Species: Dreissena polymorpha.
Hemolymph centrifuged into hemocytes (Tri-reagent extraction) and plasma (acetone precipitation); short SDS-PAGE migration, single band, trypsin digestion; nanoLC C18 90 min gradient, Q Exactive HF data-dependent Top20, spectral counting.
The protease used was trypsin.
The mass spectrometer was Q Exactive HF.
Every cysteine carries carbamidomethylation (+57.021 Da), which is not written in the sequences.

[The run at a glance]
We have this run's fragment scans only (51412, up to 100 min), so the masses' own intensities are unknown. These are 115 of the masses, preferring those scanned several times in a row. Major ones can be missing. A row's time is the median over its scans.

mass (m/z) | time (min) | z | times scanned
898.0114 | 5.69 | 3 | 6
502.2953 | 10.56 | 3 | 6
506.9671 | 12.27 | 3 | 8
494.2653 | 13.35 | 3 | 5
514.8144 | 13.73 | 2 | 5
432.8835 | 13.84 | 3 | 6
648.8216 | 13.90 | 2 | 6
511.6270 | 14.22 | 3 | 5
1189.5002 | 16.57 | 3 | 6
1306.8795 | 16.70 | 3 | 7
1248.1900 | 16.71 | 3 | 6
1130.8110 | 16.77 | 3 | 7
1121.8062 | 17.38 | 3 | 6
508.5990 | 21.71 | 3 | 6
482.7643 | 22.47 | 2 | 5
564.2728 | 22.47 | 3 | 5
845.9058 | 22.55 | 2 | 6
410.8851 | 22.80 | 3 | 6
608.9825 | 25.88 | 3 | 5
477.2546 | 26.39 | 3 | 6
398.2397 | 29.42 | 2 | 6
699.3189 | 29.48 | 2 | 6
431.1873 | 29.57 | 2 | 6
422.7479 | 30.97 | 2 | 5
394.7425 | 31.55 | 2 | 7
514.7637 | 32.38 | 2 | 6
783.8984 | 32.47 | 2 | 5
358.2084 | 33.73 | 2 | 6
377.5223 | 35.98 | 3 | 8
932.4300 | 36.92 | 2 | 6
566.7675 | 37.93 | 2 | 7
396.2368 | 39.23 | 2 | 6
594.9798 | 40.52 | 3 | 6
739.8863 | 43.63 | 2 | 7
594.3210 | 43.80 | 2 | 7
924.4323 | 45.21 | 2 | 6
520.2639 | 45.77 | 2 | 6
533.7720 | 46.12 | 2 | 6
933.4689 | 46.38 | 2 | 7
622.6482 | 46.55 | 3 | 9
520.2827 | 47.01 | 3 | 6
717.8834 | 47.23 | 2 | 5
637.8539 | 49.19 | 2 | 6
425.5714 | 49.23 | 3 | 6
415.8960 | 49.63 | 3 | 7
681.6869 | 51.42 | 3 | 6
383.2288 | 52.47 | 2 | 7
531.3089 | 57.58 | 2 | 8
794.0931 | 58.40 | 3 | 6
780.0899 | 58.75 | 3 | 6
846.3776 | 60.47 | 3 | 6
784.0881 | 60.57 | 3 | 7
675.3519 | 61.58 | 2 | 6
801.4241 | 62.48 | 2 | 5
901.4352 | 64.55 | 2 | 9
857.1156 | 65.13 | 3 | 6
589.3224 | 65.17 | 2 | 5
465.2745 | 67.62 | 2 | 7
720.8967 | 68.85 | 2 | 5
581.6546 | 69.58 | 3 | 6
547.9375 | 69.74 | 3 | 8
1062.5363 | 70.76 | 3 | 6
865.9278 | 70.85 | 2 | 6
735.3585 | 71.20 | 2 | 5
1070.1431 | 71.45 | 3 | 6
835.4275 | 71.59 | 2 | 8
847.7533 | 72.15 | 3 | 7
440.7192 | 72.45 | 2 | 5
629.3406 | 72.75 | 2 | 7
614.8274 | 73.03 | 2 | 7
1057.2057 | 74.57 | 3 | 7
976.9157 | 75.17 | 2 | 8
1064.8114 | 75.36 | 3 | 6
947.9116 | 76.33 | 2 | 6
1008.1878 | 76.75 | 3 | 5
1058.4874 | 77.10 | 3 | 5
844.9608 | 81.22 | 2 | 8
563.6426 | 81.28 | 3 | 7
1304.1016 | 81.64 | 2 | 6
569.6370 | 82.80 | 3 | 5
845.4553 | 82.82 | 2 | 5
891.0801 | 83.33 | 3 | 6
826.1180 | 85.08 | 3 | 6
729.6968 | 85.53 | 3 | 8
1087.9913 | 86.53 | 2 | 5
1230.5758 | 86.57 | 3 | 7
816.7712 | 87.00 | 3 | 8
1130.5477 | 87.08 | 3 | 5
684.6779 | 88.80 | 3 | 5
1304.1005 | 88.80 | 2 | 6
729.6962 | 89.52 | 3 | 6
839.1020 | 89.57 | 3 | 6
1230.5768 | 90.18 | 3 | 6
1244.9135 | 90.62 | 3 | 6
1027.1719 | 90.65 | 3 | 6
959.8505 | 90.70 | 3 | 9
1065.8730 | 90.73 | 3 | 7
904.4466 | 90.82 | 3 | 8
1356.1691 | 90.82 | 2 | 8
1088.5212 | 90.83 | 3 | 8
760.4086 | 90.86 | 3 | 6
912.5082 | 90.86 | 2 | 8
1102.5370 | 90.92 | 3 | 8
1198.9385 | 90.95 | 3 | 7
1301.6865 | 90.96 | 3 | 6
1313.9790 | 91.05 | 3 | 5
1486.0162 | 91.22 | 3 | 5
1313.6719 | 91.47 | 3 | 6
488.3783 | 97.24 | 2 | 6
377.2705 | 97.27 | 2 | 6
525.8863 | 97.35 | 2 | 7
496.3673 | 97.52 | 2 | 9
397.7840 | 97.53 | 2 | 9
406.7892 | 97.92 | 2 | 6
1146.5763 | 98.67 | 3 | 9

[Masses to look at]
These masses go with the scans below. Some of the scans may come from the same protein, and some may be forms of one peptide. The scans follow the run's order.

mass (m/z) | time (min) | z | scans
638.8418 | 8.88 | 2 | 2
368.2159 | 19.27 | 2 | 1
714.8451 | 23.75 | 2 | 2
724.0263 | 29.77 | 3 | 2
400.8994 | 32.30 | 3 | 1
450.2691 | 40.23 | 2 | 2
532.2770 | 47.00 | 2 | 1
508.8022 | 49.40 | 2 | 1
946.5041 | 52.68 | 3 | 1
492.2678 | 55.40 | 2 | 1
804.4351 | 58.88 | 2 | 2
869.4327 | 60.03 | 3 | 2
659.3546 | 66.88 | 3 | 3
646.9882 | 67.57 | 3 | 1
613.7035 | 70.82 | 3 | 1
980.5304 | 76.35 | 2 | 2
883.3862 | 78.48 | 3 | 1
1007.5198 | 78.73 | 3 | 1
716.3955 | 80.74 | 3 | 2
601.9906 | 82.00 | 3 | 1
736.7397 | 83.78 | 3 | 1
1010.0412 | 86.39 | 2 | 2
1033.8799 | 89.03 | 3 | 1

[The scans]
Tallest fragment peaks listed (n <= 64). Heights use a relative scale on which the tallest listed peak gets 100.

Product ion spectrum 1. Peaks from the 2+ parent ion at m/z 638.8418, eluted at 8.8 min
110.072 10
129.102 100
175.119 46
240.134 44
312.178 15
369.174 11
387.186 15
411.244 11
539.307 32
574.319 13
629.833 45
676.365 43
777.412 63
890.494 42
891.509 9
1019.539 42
Proposed peptide: EKELTHQVHR (confidence 99%)
Source protein: Vinculin (DPMN_012852, A0A9D4N7T8)
Peak annotations:
- immonium H, 110.072
- y1, 175.119
- b2-H2O, 240.134
- y2, 312.178
- b3-H2O, 369.174
- b3, 387.186
- y3, 411.244
- y4, 539.307
- y9++, 574.319
- p-H2O++, 629.833
- y5, 676.365
- y6, 777.412
- y7, 890.494
- y8, 1019.539

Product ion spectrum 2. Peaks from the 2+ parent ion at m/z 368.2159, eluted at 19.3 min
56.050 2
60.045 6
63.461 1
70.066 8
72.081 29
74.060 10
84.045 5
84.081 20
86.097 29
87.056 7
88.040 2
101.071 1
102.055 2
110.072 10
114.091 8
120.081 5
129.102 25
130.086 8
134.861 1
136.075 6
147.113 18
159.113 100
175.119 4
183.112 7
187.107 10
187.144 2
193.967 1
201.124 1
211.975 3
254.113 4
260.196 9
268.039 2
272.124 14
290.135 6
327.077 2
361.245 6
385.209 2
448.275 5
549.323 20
Proposed peptide: SVTSTLK (confidence 98%)
Source protein: Dolichyl-diphosphooligosaccharide--protein glycosyltransferase subunit 2 (DPMN_069810, A0A9D3YZQ2)
Peak annotations:
- a1, 60.045
- immonium V, 72.081
- immonium T, 74.060
- immonium K-NH3, 84.081
- immonium L/I, 86.097
- y1-H2O, 129.102
- y1-NH3, 130.086
- y1, 147.113
- a2, 159.113
- int VT-H2O, 183.112
- b2, 187.107
- int VT, 201.124
- y2, 260.196
- int TST-H2O, 272.124
- int TST, 290.135
- y3, 361.245
- y4, 448.275
- y5, 549.323

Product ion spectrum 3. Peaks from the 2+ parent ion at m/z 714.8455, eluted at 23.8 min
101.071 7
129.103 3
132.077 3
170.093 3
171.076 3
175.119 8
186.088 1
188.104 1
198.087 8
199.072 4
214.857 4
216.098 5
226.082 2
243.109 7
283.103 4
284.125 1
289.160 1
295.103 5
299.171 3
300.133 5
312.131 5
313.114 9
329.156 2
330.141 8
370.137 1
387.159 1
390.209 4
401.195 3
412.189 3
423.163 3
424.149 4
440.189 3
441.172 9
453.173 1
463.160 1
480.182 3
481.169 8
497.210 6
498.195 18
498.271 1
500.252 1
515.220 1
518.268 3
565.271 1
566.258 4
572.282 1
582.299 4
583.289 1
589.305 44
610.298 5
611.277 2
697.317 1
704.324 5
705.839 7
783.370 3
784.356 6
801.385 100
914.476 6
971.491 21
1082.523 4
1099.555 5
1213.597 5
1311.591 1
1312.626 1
Proposed peptide: QSNQGIPDAQTNR (confidence 99%)
Source protein: Vinculin (DPMN_012852, A0A9D4N7T8)
Peak annotations:
- a1, 101.071
- y1, 175.119
- int QG, 186.088
- a2, 188.104
- b2-H2O, 198.087
- b2-NH3, 199.072
- b2, 216.098
- int NQ, 243.109
- int PDA, 284.125
- y2, 289.160
- int QGI, 299.171
- int NQG, 300.133
- b3-H2O, 312.131
- b3-NH3, 313.114
- b3, 330.141
- int SNQG, 387.159
- y3, 390.209
- y7++, 401.195
- b4-H2O, 440.189
- b4-NH3, 441.172
- b5-H2O, 497.210
- b5-NH3, 498.195
- y4-H2O, 500.252
- b5, 515.220
- y4, 518.268
- y5-NH3, 572.282
- y5, 589.305
- b6-H2O, 610.298
- b6-NH3, 611.277
- p-H2O++, 705.839
- y7-H2O, 783.370
- y7-NH3, 784.356
- y7, 801.385
- y8, 914.476
- y9, 971.491
- y10-NH3, 1082.523
- y10, 1099.555
- y11, 1213.597

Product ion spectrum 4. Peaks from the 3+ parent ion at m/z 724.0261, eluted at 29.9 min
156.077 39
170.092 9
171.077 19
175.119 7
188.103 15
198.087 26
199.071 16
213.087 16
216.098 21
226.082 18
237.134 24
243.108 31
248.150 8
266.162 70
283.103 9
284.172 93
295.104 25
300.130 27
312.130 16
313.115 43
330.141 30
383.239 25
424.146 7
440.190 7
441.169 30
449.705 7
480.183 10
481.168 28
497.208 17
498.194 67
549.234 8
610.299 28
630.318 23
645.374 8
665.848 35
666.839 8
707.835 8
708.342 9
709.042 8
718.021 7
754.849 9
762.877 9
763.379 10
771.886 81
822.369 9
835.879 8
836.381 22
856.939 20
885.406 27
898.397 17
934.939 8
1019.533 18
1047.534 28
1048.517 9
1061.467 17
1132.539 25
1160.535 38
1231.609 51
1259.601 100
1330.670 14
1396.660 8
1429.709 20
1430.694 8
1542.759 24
Against scan 3, the neutral mass is about 741.38 Da heavier. The peaks in common include scan 3's b2 and b3. Moved by the same mass, divided by the ion's charge: that scan's y7 to 1542.759 (y13 here), y7++ to 771.886 (y13++ here).
Proposed peptide: QSNQGIPDAQTNRDYVVHK (confidence 99%)
Source protein: Vinculin (DPMN_012852, A0A9D4N7T8)
Peak annotations:
- a2, 188.103
- b2-H2O, 198.087
- b2-NH3, 199.071
- int PD, 213.087
- b2, 216.098
- int VH, 237.134
- int NQ, 243.108
- y2-H2O, 266.162
- y2, 284.172
- int NQG, 300.130
- b3-H2O, 312.130
- b3-NH3, 313.115
- b3, 330.141
- y3, 383.239
- b4-H2O, 440.190
- b4-NH3, 441.169
- b5-H2O, 497.208
- b5-NH3, 498.194
- b6-H2O, 610.299
- y5, 645.374
- y11++, 665.848
- p-H2O+++, 718.021
- y13-H2O++, 762.877
- y13-NH3++, 763.379
- y13++, 771.886
- b8-H2O, 822.369
- b15-H2O++, 835.879
- y15++, 856.939
- b16-H2O++, 885.406
- b17-H2O++, 934.939
- y13, 1542.759

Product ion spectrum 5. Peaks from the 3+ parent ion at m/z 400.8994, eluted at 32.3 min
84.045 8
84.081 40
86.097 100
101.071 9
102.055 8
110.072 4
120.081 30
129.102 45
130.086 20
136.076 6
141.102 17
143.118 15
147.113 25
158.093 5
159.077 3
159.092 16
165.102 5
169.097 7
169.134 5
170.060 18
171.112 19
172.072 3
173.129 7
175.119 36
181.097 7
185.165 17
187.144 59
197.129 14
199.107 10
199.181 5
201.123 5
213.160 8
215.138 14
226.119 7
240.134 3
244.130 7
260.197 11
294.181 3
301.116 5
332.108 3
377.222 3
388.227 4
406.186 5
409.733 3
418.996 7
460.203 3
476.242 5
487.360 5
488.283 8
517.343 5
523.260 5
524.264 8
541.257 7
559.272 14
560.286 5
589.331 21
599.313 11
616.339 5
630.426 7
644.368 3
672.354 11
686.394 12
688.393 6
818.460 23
Proposed peptide: APTISEDKVLK (confidence 99%)
Source protein: Dolichyl-diphosphooligosaccharide--protein glycosyltransferase subunit 2 (DPMN_069810, A0A9D3YZQ2)
Peak annotations:
- immonium E-H2O, 84.045
- immonium K-NH3, 84.081
- immonium L/I, 86.097
- immonium E, 102.055
- y1-H2O, 129.102
- y1-NH3, 130.086
- a2, 141.102
- y1, 147.113
- b2, 169.097
- y2, 260.197
- int SED, 332.108
- y10+++, 377.222
- y7++, 409.733
- int SEDK, 460.203
- y4, 487.360
- y7, 818.460

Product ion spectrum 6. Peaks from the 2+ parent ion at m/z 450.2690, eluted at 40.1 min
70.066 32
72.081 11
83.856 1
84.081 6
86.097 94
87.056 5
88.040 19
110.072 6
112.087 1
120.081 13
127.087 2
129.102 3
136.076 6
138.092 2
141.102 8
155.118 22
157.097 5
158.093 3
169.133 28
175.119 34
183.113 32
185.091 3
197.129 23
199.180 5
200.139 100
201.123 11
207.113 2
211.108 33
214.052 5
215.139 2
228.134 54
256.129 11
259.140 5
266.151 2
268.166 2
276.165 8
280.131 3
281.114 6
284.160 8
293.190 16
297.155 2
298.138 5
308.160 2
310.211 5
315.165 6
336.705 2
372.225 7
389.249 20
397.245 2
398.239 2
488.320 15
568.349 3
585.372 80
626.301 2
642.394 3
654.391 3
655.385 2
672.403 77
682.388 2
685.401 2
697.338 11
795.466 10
Proposed peptide: NLSPVLTR (confidence 99%)
Source protein: Vinculin (DPMN_012852, A0A9D4N7T8)
Peak annotations:
- immonium P, 70.066
- immonium V, 72.081
- immonium L/I, 86.097
- a1, 87.056
- immonium R-NH3, 112.087
- int SP-CO, 157.097
- y1-NH3, 158.093
- int PV-CO, 169.133
- y1, 175.119
- int LS-H2O, 183.113
- int SP, 185.091
- int PV, 197.129
- a2, 200.139
- int LS, 201.123
- b2-NH3, 211.108
- int LT, 215.139
- b2, 228.134
- y2-NH3, 259.140
- int SPV-H2O, 266.151
- y2, 276.165
- int SPV, 284.160
- y5++, 293.190
- b3-H2O, 297.155
- b3-NH3, 298.138
- int PVL, 310.211
- b3, 315.165
- y6++, 336.705
- y3-NH3, 372.225
- y3, 389.249
- int LSPV, 397.245
- y4, 488.320
- y5-NH3, 568.349
- y5, 585.372
- y6-H2O, 654.391
- y6, 672.403

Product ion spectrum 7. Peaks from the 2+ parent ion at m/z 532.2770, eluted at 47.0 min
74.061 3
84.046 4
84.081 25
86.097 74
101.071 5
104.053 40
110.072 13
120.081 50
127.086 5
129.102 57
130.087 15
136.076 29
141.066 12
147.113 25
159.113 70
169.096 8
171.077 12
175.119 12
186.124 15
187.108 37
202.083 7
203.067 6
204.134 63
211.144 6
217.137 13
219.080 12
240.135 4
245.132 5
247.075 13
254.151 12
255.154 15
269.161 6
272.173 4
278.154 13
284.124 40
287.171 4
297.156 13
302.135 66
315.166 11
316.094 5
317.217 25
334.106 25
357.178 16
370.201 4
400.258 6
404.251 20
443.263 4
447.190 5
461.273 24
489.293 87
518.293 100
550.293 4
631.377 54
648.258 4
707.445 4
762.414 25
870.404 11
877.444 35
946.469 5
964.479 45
Proposed peptide: VSDMLGGSLGK (confidence 99%)
Source protein: Dolichyl-diphosphooligosaccharide--protein glycosyltransferase subunit 2 (DPMN_069810, A0A9D3YZQ2)
Peak annotations:
- immonium K-NH3, 84.081
- immonium L/I, 86.097
- immonium M, 104.053
- y1-H2O, 129.102
- y1-NH3, 130.087
- y1, 147.113
- a2, 159.113
- b2-H2O, 169.096
- y2-H2O, 186.124
- b2, 187.108
- int GGS, 202.083
- int SD, 203.067
- y2, 204.134
- int ML-CO, 217.137
- int DM-CO, 219.080
- int ML, 245.132
- int DM, 247.075
- b3-H2O, 284.124
- b3, 302.135
- int LGGS, 315.166
- int SDM-H2O, 316.094
- y3, 317.217
- int SDM, 334.106
- y4, 404.251
- y5-H2O, 443.263
- int SDML, 447.190
- y5, 461.273
- y6, 518.293
- y7, 631.377
- y8, 762.414
- y9, 877.444
- y10-H2O, 946.469
- y10, 964.479

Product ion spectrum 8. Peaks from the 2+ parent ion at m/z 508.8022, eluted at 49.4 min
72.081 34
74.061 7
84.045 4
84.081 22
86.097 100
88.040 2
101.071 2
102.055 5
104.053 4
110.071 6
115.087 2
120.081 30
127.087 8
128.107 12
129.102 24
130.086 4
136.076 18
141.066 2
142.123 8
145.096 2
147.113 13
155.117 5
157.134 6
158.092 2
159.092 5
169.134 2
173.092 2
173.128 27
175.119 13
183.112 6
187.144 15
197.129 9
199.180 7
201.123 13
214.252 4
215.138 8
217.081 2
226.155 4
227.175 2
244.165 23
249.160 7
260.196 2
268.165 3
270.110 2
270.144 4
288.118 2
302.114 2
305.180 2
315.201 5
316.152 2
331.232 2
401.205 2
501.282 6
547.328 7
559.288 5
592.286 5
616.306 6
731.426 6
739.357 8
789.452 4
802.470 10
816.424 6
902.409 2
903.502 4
Proposed peptide: ITAALSEALK (confidence 99%)
Source protein: Dolichyl-diphosphooligosaccharide--protein glycosyltransferase subunit 2 (DPMN_069810, A0A9D3YZQ2)
Peak annotations:
- immonium T, 74.061
- immonium E-H2O, 84.045
- immonium K-NH3, 84.081
- immonium L/I, 86.097
- immonium E, 102.055
- y1-H2O, 129.102
- y1-NH3, 130.086
- y1, 147.113
- a2, 187.144
- b2-H2O, 197.129
- b2, 215.138
- y2, 260.196
- b3-H2O, 268.165
- int SEA-H2O, 270.110
- int SEA, 288.118
- y3, 331.232
- int ALSE, 401.205
- y7, 731.426
- y8, 802.470
- y9, 903.502
Apparently also in the isolation window: VTSIDWAPK/2 at m/z 508.77, with b2 201.123, y2 244.165, y3 315.201, y4 501.282, y5 616.306, y7 816.424

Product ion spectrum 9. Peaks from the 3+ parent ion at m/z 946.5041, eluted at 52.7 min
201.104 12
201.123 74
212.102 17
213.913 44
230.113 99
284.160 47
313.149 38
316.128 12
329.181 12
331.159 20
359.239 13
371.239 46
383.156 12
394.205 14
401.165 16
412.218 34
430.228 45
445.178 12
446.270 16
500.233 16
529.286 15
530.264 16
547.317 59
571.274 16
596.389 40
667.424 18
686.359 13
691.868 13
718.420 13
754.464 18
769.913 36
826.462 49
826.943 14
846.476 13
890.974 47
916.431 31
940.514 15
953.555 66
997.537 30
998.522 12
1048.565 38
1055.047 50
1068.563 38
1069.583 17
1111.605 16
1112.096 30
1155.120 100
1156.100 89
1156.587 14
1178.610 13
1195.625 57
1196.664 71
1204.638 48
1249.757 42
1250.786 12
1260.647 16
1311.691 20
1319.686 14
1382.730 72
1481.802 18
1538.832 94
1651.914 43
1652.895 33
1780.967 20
Proposed peptide: VTTQVSLDNVEIGVADKDQASAPKPVR (confidence 99%)
Source protein: Dolichyl-diphosphooligosaccharide--protein glycosyltransferase subunit 2 (DPMN_069810, A0A9D3YZQ2)
Peak annotations:
- b2, 201.123
- int TQ-H2O, 212.102
- int TQ, 230.113
- b3-H2O, 284.160
- int TTQ-H2O, 313.149
- int TQV, 329.181
- int TTQ, 331.159
- y3, 371.239
- b4-H2O, 412.218
- b4, 430.228
- y5, 596.389
- y6, 667.424
- y13++, 691.868
- y7, 754.464
- y15++, 769.913
- y16++, 826.462
- y17++, 890.974
- y18++, 940.514
- y9, 953.555
- y19++, 997.537
- y20++, 1055.047
- y10, 1068.563
- y21++, 1111.605
- y22++, 1155.120
- y23-H2O++, 1195.625
- y11, 1196.664
- y23++, 1204.638
- y12, 1311.691
- y13, 1382.730
- y14, 1481.802
- y15, 1538.832
- y16, 1651.914
- y17, 1780.967

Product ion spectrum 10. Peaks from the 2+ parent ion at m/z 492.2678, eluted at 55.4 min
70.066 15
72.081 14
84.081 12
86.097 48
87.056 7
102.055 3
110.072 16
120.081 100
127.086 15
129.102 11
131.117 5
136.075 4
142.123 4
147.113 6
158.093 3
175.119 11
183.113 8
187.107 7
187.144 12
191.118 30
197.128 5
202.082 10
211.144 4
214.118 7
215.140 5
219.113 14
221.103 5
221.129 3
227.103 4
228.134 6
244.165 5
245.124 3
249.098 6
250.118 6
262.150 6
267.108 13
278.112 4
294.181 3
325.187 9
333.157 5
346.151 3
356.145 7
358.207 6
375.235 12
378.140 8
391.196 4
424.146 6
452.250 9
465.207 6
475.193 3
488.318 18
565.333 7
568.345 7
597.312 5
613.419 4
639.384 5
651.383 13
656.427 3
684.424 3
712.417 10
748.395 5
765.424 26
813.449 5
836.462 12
Proposed peptide: FANYLLSR (confidence 99%)
Source protein: Dolichyl-diphosphooligosaccharide--protein glycosyltransferase subunit 2 (DPMN_069810, A0A9D3YZQ2)
Peak annotations:
- immonium L/I, 86.097
- immonium N, 87.056
- immonium F, 120.081
- immonium Y, 136.075
- y1-NH3, 158.093
- y1, 175.119
- a2, 191.118
- b2, 219.113
- y2-NH3, 245.124
- int NY-CO, 250.118
- y2, 262.150
- int NY, 278.112
- b3, 333.157
- y3-NH3, 358.207
- y3, 375.235
- int NYL, 391.196
- y4, 488.318
- y5, 651.383
- y6-NH3, 748.395
- y6, 765.424
- y7, 836.462

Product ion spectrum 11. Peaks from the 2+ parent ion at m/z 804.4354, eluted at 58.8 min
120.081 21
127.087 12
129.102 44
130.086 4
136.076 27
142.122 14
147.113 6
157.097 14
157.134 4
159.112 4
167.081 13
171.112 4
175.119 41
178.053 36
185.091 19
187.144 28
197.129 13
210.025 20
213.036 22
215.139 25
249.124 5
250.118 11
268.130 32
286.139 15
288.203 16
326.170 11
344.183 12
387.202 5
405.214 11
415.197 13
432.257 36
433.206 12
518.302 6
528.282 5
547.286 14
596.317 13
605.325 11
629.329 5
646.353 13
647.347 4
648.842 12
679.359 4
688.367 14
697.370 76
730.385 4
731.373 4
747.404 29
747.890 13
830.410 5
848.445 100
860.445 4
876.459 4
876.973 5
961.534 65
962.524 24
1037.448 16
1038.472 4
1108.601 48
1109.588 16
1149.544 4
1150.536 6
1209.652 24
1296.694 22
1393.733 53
Proposed peptide: LTPSTFLTTVDKER (confidence 99%)
Source protein: Dolichyl-diphosphooligosaccharide--protein glycosyltransferase subunit 2 (DPMN_069810, A0A9D3YZQ2)
Peak annotations:
- immonium F, 120.081
- int PS-CO, 157.097
- int PS-H2O, 167.081
- y1, 175.119
- int PS, 185.091
- a2, 187.144
- b2-H2O, 197.129
- b2, 215.139
- int TF, 249.124
- int TPS-H2O, 268.130
- int TPS, 286.139
- y3, 432.257
- int PSTF, 433.206
- y4, 547.286
- y10-H2O++, 596.317
- y10++, 605.325
- b6-H2O, 629.329
- y5, 646.353
- b6, 647.347
- y11++, 648.842
- y12-H2O++, 688.367
- y12++, 697.370
- y6-NH3, 730.385
- y6, 747.404
- y13++, 747.890
- y7, 848.445
- y8, 961.534
- b9, 962.524
- y9, 1108.601
- y10, 1209.652
- y11, 1296.694
- y12, 1393.733

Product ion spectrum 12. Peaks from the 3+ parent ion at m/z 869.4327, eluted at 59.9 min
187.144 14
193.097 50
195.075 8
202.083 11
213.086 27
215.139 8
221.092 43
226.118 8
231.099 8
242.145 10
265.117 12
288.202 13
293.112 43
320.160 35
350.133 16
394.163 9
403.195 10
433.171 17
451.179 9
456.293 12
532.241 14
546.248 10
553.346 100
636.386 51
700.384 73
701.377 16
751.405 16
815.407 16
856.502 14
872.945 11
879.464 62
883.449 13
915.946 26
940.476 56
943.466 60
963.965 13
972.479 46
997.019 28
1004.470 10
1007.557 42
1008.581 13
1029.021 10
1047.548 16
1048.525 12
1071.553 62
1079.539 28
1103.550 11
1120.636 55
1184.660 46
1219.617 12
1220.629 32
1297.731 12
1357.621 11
Proposed peptide: VGYETINSSDDQILKQDM[Oxidation]PPALR (confidence 99%)
Source protein: Vinculin (DPMN_012852, A0A9D4N7T8)
Peak annotations:
- y2, 288.202
- b3, 320.160
- int GYE, 350.133
- int YET, 394.163
- int GYET, 451.179
- y4, 456.293
- b5-H2O, 532.241
- y5, 553.346
- y6-CH4SO, 636.386
- y6, 700.384
- y7-CH4SO, 751.405
- y7, 815.407
- y8-CH4SO, 879.464
- y17-CH4SO++, 940.476
- y8, 943.466
- y17-NH3++, 963.965
- y17++, 972.479
- y18-CH4SO++, 997.019
- y9-CH4SO, 1007.557
- y18++, 1029.021
- y19-CH4SO++, 1047.548
- y9, 1071.553
- y19++, 1079.539
- y11, 1297.731

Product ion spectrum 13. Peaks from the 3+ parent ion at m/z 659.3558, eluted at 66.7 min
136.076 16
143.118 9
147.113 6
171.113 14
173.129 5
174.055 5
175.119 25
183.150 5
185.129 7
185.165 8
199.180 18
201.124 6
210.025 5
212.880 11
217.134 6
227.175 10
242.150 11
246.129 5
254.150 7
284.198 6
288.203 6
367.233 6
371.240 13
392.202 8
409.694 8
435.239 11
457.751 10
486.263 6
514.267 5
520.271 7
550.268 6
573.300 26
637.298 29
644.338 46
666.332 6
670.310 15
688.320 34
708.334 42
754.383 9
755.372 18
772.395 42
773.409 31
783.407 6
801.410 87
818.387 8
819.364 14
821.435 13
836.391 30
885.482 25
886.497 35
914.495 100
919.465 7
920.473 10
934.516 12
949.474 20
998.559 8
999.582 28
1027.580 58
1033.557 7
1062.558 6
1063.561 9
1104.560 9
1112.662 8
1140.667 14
Proposed peptide: RVEESSILLLQASDM[Oxidation]LR (confidence 99%)
Source protein: Vinculin (DPMN_012852, A0A9D4N7T8)
Peak annotations:
- int SI-CO, 173.129
- y1, 175.119
- int IL-CO, 199.180
- int SI, 201.124
- int IL, 227.175
- int LQ, 242.150
- y2, 288.203
- y3-CH4SO, 371.240
- b7-H2O++, 392.202
- y7-H2O++, 409.694
- y3, 435.239
- b8++, 457.751
- b4, 514.267
- y4, 550.268
- y5-CH4SO, 573.300
- y5, 637.298
- y6-CH4SO, 644.338
- b6-H2O, 670.310
- b6, 688.320
- y6, 708.334
- y7-CH4SO, 772.395
- b7-H2O, 783.407
- b7, 801.410
- y7-H2O, 818.387
- y7-NH3, 819.364
- y7, 836.391
- y8-CH4SO, 885.482
- a8, 886.497
- b8, 914.495
- y8, 949.474
- y9-CH4SO, 998.559
- a9, 999.582
- b9, 1027.580
- y9, 1062.558
- a10, 1112.662
- b10, 1140.667

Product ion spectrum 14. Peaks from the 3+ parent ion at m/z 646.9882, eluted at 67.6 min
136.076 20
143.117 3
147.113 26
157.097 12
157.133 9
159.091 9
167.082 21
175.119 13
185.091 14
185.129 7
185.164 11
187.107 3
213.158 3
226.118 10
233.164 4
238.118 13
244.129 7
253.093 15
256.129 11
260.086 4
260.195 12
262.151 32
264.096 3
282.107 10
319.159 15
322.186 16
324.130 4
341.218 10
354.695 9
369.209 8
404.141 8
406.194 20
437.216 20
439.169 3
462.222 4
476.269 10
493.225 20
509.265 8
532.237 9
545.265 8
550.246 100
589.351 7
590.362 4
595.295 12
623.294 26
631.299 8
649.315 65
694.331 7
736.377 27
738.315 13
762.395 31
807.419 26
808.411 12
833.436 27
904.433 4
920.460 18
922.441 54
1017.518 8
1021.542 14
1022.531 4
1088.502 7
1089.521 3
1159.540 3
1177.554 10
Proposed peptide: LAHDWLADPSALVGSSGDK (confidence 99%)
Source protein: Vinculin (DPMN_012852, A0A9D4N7T8)
Peak annotations:
- y1, 147.113
- int VG, 157.097
- a2, 157.133
- immonium W, 159.091
- int PS-H2O, 167.082
- int PS, 185.091
- b2, 185.129
- int LV-CO, 185.164
- int LV, 213.158
- int PSA-H2O, 238.118
- y2-H2O, 244.129
- int HD, 253.093
- int PSA, 256.129
- int SGD, 260.086
- y3, 319.159
- b3, 322.186
- int AHD, 324.130
- int ALVG, 341.218
- y4, 406.194
- b4, 437.216
- int HDW, 439.169
- y5, 493.225
- y11++, 509.265
- y6-H2O, 532.237
- y6, 550.246
- a5, 595.295
- b5, 623.294
- y7-H2O, 631.299
- y7, 649.315
- b6, 736.377
- y8, 762.395
- b7, 807.419
- y9, 833.436
- b8-H2O, 904.433
- y10, 920.460
- b8, 922.441
- y11, 1017.518
- b11, 1177.554

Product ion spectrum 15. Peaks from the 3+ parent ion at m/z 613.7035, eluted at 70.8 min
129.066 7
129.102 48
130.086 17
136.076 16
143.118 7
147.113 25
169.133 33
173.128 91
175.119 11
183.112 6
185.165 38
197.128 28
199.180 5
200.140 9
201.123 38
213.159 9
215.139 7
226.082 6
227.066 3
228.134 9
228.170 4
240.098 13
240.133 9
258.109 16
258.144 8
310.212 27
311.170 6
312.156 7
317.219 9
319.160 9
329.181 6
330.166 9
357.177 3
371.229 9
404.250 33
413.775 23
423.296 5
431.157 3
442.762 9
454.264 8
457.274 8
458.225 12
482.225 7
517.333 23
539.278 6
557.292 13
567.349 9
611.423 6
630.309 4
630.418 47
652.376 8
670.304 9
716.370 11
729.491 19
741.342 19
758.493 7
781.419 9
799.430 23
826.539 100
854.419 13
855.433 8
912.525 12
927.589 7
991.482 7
Proposed peptide: SLEQVKNLTPVLISGIK (confidence 99%)
Source protein: Vinculin (DPMN_012852, A0A9D4N7T8)
Peak annotations:
- y1-H2O, 129.102
- y1-NH3, 130.086
- y1, 147.113
- int PV-CO, 169.133
- a2, 173.128
- b2-H2O, 183.112
- int VL-CO, 185.165
- int PV, 197.128
- int QV-CO, 200.140
- b2, 201.123
- int VL, 213.159
- int LT, 215.139
- int QV, 228.134
- int VK, 228.170
- int EQ-H2O, 240.098
- int ISG-H2O, 240.133
- int EQ, 258.109
- int ISG, 258.144
- int PVL, 310.212
- int NLT-H2O, 311.170
- b3-H2O, 312.156
- y3, 317.219
- int NLT, 329.181
- b3, 330.166
- int EQV, 357.177
- int LISG, 371.229
- y4, 404.250
- y8++, 413.775
- int PVLI, 423.296
- int KNLT, 457.274
- b4, 458.225
- y5, 517.333
- b5-H2O, 539.278
- b5, 557.292
- int PVLISG, 567.349
- y6, 630.418
- y7, 729.491
- b7-H2O, 781.419
- b7, 799.430
- y8, 826.539
- y9, 927.589

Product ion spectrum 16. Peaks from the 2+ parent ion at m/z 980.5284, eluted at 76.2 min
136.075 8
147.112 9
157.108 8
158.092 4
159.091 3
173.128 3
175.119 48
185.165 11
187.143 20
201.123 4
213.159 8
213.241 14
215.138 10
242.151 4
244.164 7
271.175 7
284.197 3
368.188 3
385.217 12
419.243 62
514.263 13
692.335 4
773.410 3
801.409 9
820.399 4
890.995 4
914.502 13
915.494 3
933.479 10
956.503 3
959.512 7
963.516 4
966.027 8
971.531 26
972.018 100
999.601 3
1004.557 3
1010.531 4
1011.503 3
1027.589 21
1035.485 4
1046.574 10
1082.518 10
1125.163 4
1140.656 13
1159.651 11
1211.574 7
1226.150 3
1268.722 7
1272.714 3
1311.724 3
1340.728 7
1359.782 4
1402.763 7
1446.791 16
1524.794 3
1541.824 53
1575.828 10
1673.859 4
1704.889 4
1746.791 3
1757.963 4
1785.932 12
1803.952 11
Relative to scan 13, the neutral mass is about 16.00 Da lighter. The peaks in common include that scan's b4, b7, b8, b9, b10 and y1. Shifted by that mass: that scan's y3 to 419.243, y6 to 692.335, y7 to 820.399, y8 to 933.479, y9 to 1046.574.
Proposed peptide: RVEESSILLLQASDMLR (confidence 99%)
Source protein: Vinculin (DPMN_012852, A0A9D4N7T8)
Peak annotations:
- y1-H2O, 157.108
- y1-NH3, 158.092
- int SI-CO, 173.128
- y1, 175.119
- int SI, 201.123
- int LQ, 242.151
- y2-NH3, 271.175
- b3-NH3, 368.188
- b3, 385.217
- y3, 419.243
- b4, 514.263
- y6, 692.335
- a7, 773.410
- b7, 801.409
- y7, 820.399
- b8, 914.502
- y8, 933.479
- p-H2O++, 971.531
- p-NH3++, 972.018
- b9, 1027.589
- y9, 1046.574
- b10, 1140.656
- y10, 1159.651
- b11, 1268.722
- y11, 1272.714
- y12, 1359.782
- y13, 1446.791
- b14-NH3, 1524.794
- b14, 1541.824
- y14, 1575.828
- y15, 1704.889
- b16, 1785.932
- y16, 1803.952

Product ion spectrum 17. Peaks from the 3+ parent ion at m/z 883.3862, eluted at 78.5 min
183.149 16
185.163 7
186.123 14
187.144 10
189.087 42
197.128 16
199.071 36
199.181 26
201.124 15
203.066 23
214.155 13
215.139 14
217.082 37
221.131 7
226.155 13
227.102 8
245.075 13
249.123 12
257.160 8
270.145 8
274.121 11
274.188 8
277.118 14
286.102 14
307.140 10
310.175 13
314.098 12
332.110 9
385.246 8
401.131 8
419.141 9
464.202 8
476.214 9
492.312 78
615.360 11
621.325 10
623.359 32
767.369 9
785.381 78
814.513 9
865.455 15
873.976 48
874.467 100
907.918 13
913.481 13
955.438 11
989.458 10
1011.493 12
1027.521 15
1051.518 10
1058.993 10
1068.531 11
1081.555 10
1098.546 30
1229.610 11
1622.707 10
Proposed peptide: DTSDESLFEMDFMANKPSSGFYK selected as M+2 (confidence 90%)
Source protein: Dolichyl-diphosphooligosaccharide--protein glycosyltransferase subunit 2 (DPMN_069810, A0A9D3YZQ2)
Peak annotations:
- a2, 189.087
- b2-H2O, 199.071
- b2, 217.082
- y4-NH3++, 249.123
- b3-H2O, 286.102
- y2, 310.175
- int SDE-H2O, 314.098
- int SDE, 332.110
- b4-H2O, 401.131
- b4, 419.141
- int PSSGF, 476.214
- y7-H2O, 767.369
- y7, 785.381
- y8, 913.481
- y9, 1027.521
- y10, 1098.546
- y11, 1229.610
- y14, 1622.707

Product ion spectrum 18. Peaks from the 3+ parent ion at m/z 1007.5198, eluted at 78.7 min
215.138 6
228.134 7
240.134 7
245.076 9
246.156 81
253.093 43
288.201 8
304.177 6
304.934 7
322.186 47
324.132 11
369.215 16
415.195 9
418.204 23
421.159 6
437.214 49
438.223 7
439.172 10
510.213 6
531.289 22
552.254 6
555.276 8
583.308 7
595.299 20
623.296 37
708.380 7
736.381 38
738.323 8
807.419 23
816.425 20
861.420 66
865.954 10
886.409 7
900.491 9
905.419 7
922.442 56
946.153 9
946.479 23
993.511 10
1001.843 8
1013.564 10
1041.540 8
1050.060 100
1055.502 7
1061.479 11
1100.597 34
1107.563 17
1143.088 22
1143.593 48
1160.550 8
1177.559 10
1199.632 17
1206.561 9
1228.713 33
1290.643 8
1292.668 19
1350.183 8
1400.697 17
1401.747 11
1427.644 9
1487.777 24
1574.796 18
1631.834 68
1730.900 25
Relative to scan 14, this peptide measures about 1081.59 Da heavier. The peaks in common include scan 14's b3, b4, b5, b6, b7, b8 and b11. Moved by the same mass: that scan's y1 to 1228.713 (y11 here), y4 to 1487.777 (y14 here), y5 to 1574.796 (y15 here), y6 to 1631.834 (y16 here), y7 to 1730.900 (y17 here).
Proposed peptide: LAHDWLADPSALVGSSGDKSLQQILGDAR (confidence 99%)
Source protein: Vinculin (DPMN_012852, A0A9D4N7T8)
Peak annotations:
- y2, 246.156
- int HD, 253.093
- b3-H2O, 304.177
- b3, 322.186
- int AHD, 324.132
- int PSAL, 369.215
- int DWL, 415.195
- y4, 418.204
- b4, 437.214
- int HDW, 439.172
- int AHDW, 510.213
- y5, 531.289
- int HDWL, 552.254
- a5, 595.299
- b5, 623.296
- a6, 708.380
- b6, 736.381
- b7, 807.419
- y16++, 816.425
- y17++, 865.954
- y8, 900.491
- b8, 922.442
- p-NH3+++, 1001.843
- y9, 1013.564
- y21-NH3++, 1041.540
- y21++, 1050.060
- y10, 1100.597
- y22++, 1107.563
- y23++, 1143.088
- y23++ isotope, 1143.593
- b11, 1177.559
- y24++, 1199.632
- y11, 1228.713
- b12, 1290.643
- y25++, 1292.668
- y26++, 1350.183
- y14, 1487.777
- y15, 1574.796
- y16, 1631.834
- y17, 1730.900

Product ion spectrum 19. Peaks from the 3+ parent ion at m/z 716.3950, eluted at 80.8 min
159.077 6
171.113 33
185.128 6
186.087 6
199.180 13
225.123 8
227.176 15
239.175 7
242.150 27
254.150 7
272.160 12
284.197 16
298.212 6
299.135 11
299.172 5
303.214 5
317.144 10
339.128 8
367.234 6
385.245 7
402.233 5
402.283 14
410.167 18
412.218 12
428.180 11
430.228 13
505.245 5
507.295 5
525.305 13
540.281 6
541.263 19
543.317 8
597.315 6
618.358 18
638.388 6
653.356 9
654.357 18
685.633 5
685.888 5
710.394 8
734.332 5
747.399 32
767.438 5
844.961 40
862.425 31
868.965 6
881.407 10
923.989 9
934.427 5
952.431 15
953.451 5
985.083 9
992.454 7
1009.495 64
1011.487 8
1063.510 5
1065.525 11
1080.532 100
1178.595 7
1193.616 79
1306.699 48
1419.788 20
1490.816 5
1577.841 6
Proposed peptide: GILQGTSALLLAFDESEVRK (confidence 99%)
Source protein: Vinculin (DPMN_012852, A0A9D4N7T8)
Peak annotations:
- int GT, 159.077
- b2, 171.113
- int AL, 185.128
- int QG, 186.087
- int IL-CO, 199.180
- int IL, 227.176
- int LQ, 242.150
- int SAL-H2O, 254.150
- int SAL, 272.160
- b3, 284.197
- int ALL, 298.212
- int LQG, 299.172
- y2, 303.214
- int GTSA, 317.144
- int SALL, 385.245
- y3, 402.283
- y10++, 597.315
- y5, 618.358
- y12++, 710.394
- y6, 747.399
- y7, 862.425
- y8, 1009.495
- y9-NH3, 1063.510
- y9, 1080.532
- y10, 1193.616
- y11, 1306.699
- y12, 1419.788
- y13, 1490.816
- y14, 1577.841

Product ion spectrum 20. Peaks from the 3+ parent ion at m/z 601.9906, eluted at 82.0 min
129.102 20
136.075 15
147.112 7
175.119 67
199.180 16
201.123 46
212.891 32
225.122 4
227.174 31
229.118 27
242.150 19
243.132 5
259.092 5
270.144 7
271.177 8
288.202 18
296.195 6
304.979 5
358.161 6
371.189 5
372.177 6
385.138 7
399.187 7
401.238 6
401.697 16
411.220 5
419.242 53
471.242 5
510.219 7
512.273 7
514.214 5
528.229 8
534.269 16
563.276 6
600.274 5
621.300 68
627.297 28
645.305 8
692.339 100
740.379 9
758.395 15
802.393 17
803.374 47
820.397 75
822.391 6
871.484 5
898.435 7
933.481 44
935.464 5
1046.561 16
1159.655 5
Relative to scan 16, this peptide measures about 156.09 Da lighter. The peaks in common include that scan's y1, y3, y6, y7, y8, y9 and y10. Shifted by that mass: scan 16's b3 to 229.118 (b2 here), b4 to 358.161 (b3 here), b7 to 645.305 (b6 here), b8 to 758.395 (b7 here), b9 to 871.484 (b8 here).
Proposed peptide: VEESSILLLQASDMLR (confidence 99%)
Source protein: Vinculin (DPMN_012852, A0A9D4N7T8)
Peak annotations:
- y1, 175.119
- int IL-CO, 199.180
- a2, 201.123
- int IL, 227.174
- b2, 229.118
- int LQ, 242.150
- int EE, 259.092
- y2-NH3, 271.177
- y2, 288.202
- b3, 358.161
- int SSIL, 401.238
- y7-H2O++, 401.697
- y3, 419.242
- b5-H2O, 514.214
- y4, 534.269
- y5, 621.300
- b6-H2O, 627.297
- b6, 645.305
- y6, 692.339
- b7-H2O, 740.379
- b7, 758.395
- y7-H2O, 802.393
- y7-NH3, 803.374
- y7, 820.397
- b8, 871.484
- y8, 933.481
- y9, 1046.561
- y10, 1159.655

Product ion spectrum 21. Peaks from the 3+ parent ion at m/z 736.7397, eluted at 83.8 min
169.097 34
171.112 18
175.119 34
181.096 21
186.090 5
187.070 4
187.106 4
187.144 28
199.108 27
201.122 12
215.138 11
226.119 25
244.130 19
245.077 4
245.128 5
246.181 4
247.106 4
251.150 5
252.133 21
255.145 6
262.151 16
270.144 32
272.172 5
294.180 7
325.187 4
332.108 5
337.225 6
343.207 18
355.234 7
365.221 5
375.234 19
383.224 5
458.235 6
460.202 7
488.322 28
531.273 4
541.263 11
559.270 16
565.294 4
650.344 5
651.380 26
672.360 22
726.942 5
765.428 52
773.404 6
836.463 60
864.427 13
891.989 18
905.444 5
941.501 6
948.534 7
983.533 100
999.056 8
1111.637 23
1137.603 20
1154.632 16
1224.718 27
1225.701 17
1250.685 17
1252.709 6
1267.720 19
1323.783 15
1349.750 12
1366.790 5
Relative to scan 5, the neutral mass is about 1007.52 Da heavier. Shared peaks include scan 5's b2. Shifted by that mass: scan 5's y1 to 1154.632 (y9 here), y2 to 1267.720 (y10 here).
Proposed peptide: APTISEDKVLK[Carbamyl]FANYLLSR (confidence 90%)
Source protein: Dolichyl-diphosphooligosaccharide--protein glycosyltransferase subunit 2 (DPMN_069810, A0A9D3YZQ2)
Peak annotations:
- b2, 169.097
- int PT-CO, 171.112
- y1, 175.119
- int PT-H2O, 181.096
- int TI-CO, 187.144
- int PT, 199.108
- int IS, 201.122
- int TI, 215.138
- int DK, 244.130
- int ED, 245.077
- y2-NH3, 245.128
- b3-H2O, 252.133
- y2, 262.151
- b3, 270.144
- int SED, 332.108
- a4, 355.234
- b4-H2O, 365.221
- y3, 375.234
- b4, 383.224
- int SEDK, 460.202
- y4, 488.322
- y5, 651.380
- y6, 765.428
- y7, 836.463
- b9, 941.501
- y8, 983.533
- y9-NH3, 1137.603
- y9, 1154.632
- b11, 1225.701
- y10-NH3, 1250.685
- y10, 1267.720
- y11-NH3, 1349.750
- y11, 1366.790

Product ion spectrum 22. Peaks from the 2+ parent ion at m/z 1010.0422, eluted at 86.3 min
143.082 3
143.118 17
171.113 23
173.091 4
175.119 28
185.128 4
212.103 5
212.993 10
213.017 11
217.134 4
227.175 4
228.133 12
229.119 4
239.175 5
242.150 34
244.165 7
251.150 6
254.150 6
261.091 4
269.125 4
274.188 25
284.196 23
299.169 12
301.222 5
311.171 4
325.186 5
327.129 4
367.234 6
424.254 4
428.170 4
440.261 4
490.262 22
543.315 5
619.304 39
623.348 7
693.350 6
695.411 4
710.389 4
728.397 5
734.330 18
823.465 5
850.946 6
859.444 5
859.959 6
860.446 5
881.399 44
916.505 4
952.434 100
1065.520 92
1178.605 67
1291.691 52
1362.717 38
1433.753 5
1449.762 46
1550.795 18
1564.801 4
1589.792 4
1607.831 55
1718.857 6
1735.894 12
Against scan 19, the neutral mass is about 128.09 Da lighter. The peaks in common include scan 19's b2 and b3. Moved by the same mass: that scan's y2 to 175.119 (y1 here), y3 to 274.188 (y2 here), y5 to 490.262 (y4 here), y6 to 619.304 (y5 here), y7 to 734.330 (y6 here).
Proposed peptide: GILQGTSALLLAFDESEVR (confidence 99%)
Source protein: Vinculin (DPMN_012852, A0A9D4N7T8)
Peak annotations:
- a2, 143.118
- b2, 171.113
- y1, 175.119
- int AL, 185.128
- int IL, 227.175
- int EV, 229.119
- int LQ, 242.150
- y2, 274.188
- b3, 284.196
- int LQG, 299.169
- y4, 490.262
- y5, 619.304
- b8-H2O, 710.389
- b8, 728.397
- y6, 734.330
- b9-H2O, 823.465
- y16-H2O++, 859.444
- y7, 881.399
- y8, 952.434
- y9, 1065.520
- y10, 1178.605
- y11, 1291.691
- y12, 1362.717
- y13, 1449.762
- y14, 1550.795
- y15, 1607.831
- y16-NH3, 1718.857
- y16, 1735.894

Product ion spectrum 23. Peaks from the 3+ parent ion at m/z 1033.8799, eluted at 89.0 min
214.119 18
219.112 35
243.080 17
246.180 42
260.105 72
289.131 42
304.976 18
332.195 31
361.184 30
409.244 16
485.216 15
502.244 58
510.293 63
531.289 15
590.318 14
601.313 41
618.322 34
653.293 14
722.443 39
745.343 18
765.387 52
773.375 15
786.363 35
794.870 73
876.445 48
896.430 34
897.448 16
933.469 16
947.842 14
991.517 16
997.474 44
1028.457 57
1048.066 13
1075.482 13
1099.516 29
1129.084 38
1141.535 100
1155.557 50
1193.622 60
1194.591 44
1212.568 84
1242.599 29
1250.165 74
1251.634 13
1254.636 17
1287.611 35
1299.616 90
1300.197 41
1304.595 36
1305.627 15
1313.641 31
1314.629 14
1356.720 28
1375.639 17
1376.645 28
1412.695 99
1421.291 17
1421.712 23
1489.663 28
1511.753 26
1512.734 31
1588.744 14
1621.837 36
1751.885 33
Proposed peptide: VCKNVLEYLAITEVVDRMEDLVTYVK (confidence 90%)
Source protein: Vinculin (DPMN_012852, A0A9D4N7T8)
Peak annotations:
- y2, 246.180
- b2, 260.105
- y3, 409.244
- b4-NH3, 485.216
- b4, 502.244
- y4, 510.293
- b5, 601.313
- y10-H2O++, 618.322
- y6, 722.443
- y19++, 1129.084
- y20++, 1193.622
- y21++, 1250.165
- y23++, 1356.720

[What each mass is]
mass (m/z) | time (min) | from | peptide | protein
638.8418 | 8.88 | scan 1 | EKELTHQVHR | Vinculin (A0A9D4N7T8)
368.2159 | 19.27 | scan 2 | SVTSTLK | Dolichyl-diphosphooligosaccharide--protein glycosyltransferase subunit 2 (A0A9D3YZQ2)
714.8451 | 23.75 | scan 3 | QSNQGIPDAQTNR | Vinculin (A0A9D4N7T8)
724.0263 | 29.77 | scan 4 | QSNQGIPDAQTNRDYVVHK | Vinculin (A0A9D4N7T8)
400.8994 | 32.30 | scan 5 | APTISEDKVLK | Dolichyl-diphosphooligosaccharide--protein glycosyltransferase subunit 2 (A0A9D3YZQ2)
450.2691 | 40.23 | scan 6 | NLSPVLTR | Vinculin (A0A9D4N7T8)
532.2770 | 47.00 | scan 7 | VSDMLGGSLGK | Dolichyl-diphosphooligosaccharide--protein glycosyltransferase subunit 2 (A0A9D3YZQ2)
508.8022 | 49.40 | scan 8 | ITAALSEALK | Dolichyl-diphosphooligosaccharide--protein glycosyltransferase subunit 2 (A0A9D3YZQ2)
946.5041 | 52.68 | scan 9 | VTTQVSLDNVEIGVADKDQASAPKPVR | Dolichyl-diphosphooligosaccharide--protein glycosyltransferase subunit 2 (A0A9D3YZQ2)
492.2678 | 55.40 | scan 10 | FANYLLSR | Dolichyl-diphosphooligosaccharide--protein glycosyltransferase subunit 2 (A0A9D3YZQ2)
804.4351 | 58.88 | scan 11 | LTPSTFLTTVDKER | Dolichyl-diphosphooligosaccharide--protein glycosyltransferase subunit 2 (A0A9D3YZQ2)
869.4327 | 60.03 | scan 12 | VGYETINSSDDQILKQDM[Oxidation]PPALR | Vinculin (A0A9D4N7T8)
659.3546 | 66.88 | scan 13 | RVEESSILLLQASDM[Oxidation]LR | Vinculin (A0A9D4N7T8)
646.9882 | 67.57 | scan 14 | LAHDWLADPSALVGSSGDK | Vinculin (A0A9D4N7T8)
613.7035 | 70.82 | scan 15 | SLEQVKNLTPVLISGIK | Vinculin (A0A9D4N7T8)
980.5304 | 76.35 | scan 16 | RVEESSILLLQASDMLR | Vinculin (A0A9D4N7T8)
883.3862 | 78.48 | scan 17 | DTSDESLFEMDFMANKPSSGFYK selected as M+2 | Dolichyl-diphosphooligosaccharide--protein glycosyltransferase subunit 2 (A0A9D3YZQ2)
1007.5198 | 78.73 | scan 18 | LAHDWLADPSALVGSSGDKSLQQILGDAR | Vinculin (A0A9D4N7T8)
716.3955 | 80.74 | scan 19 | GILQGTSALLLAFDESEVRK | Vinculin (A0A9D4N7T8)
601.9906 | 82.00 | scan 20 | VEESSILLLQASDMLR | Vinculin (A0A9D4N7T8)
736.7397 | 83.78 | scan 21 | APTISEDKVLK[Carbamyl]FANYLLSR | Dolichyl-diphosphooligosaccharide--protein glycosyltransferase subunit 2 (A0A9D3YZQ2)
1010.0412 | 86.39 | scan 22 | GILQGTSALLLAFDESEVR | Vinculin (A0A9D4N7T8)
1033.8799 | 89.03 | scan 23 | VCKNVLEYLAITEVVDRMEDLVTYVK | Vinculin (A0A9D4N7T8)

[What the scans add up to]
- Scans 1, 3, 4, 6, 12, 13, 14, 15, 16, 18, 19, 20, 22 and 23: 13 peptides of Vinculin (DPMN_012852, A0A9D4N7T8). These scans cover residues 37-76, 94-113, 117-150, 159-168, 174-190, 197-215 and 258-286 of its 1009 residues.
- Scans 2, 5, 7, 8, 9, 10, 11, 17 and 21: 9 peptides of Dolichyl-diphosphooligosaccharide--protein glycosyltransferase subunit 2 (DPMN_069810, A0A9D3YZQ2). These scans cover residues 20-33, 73-79, 142-151, 222-240, 289-299, 324-346 and 372-398 of its 501 residues.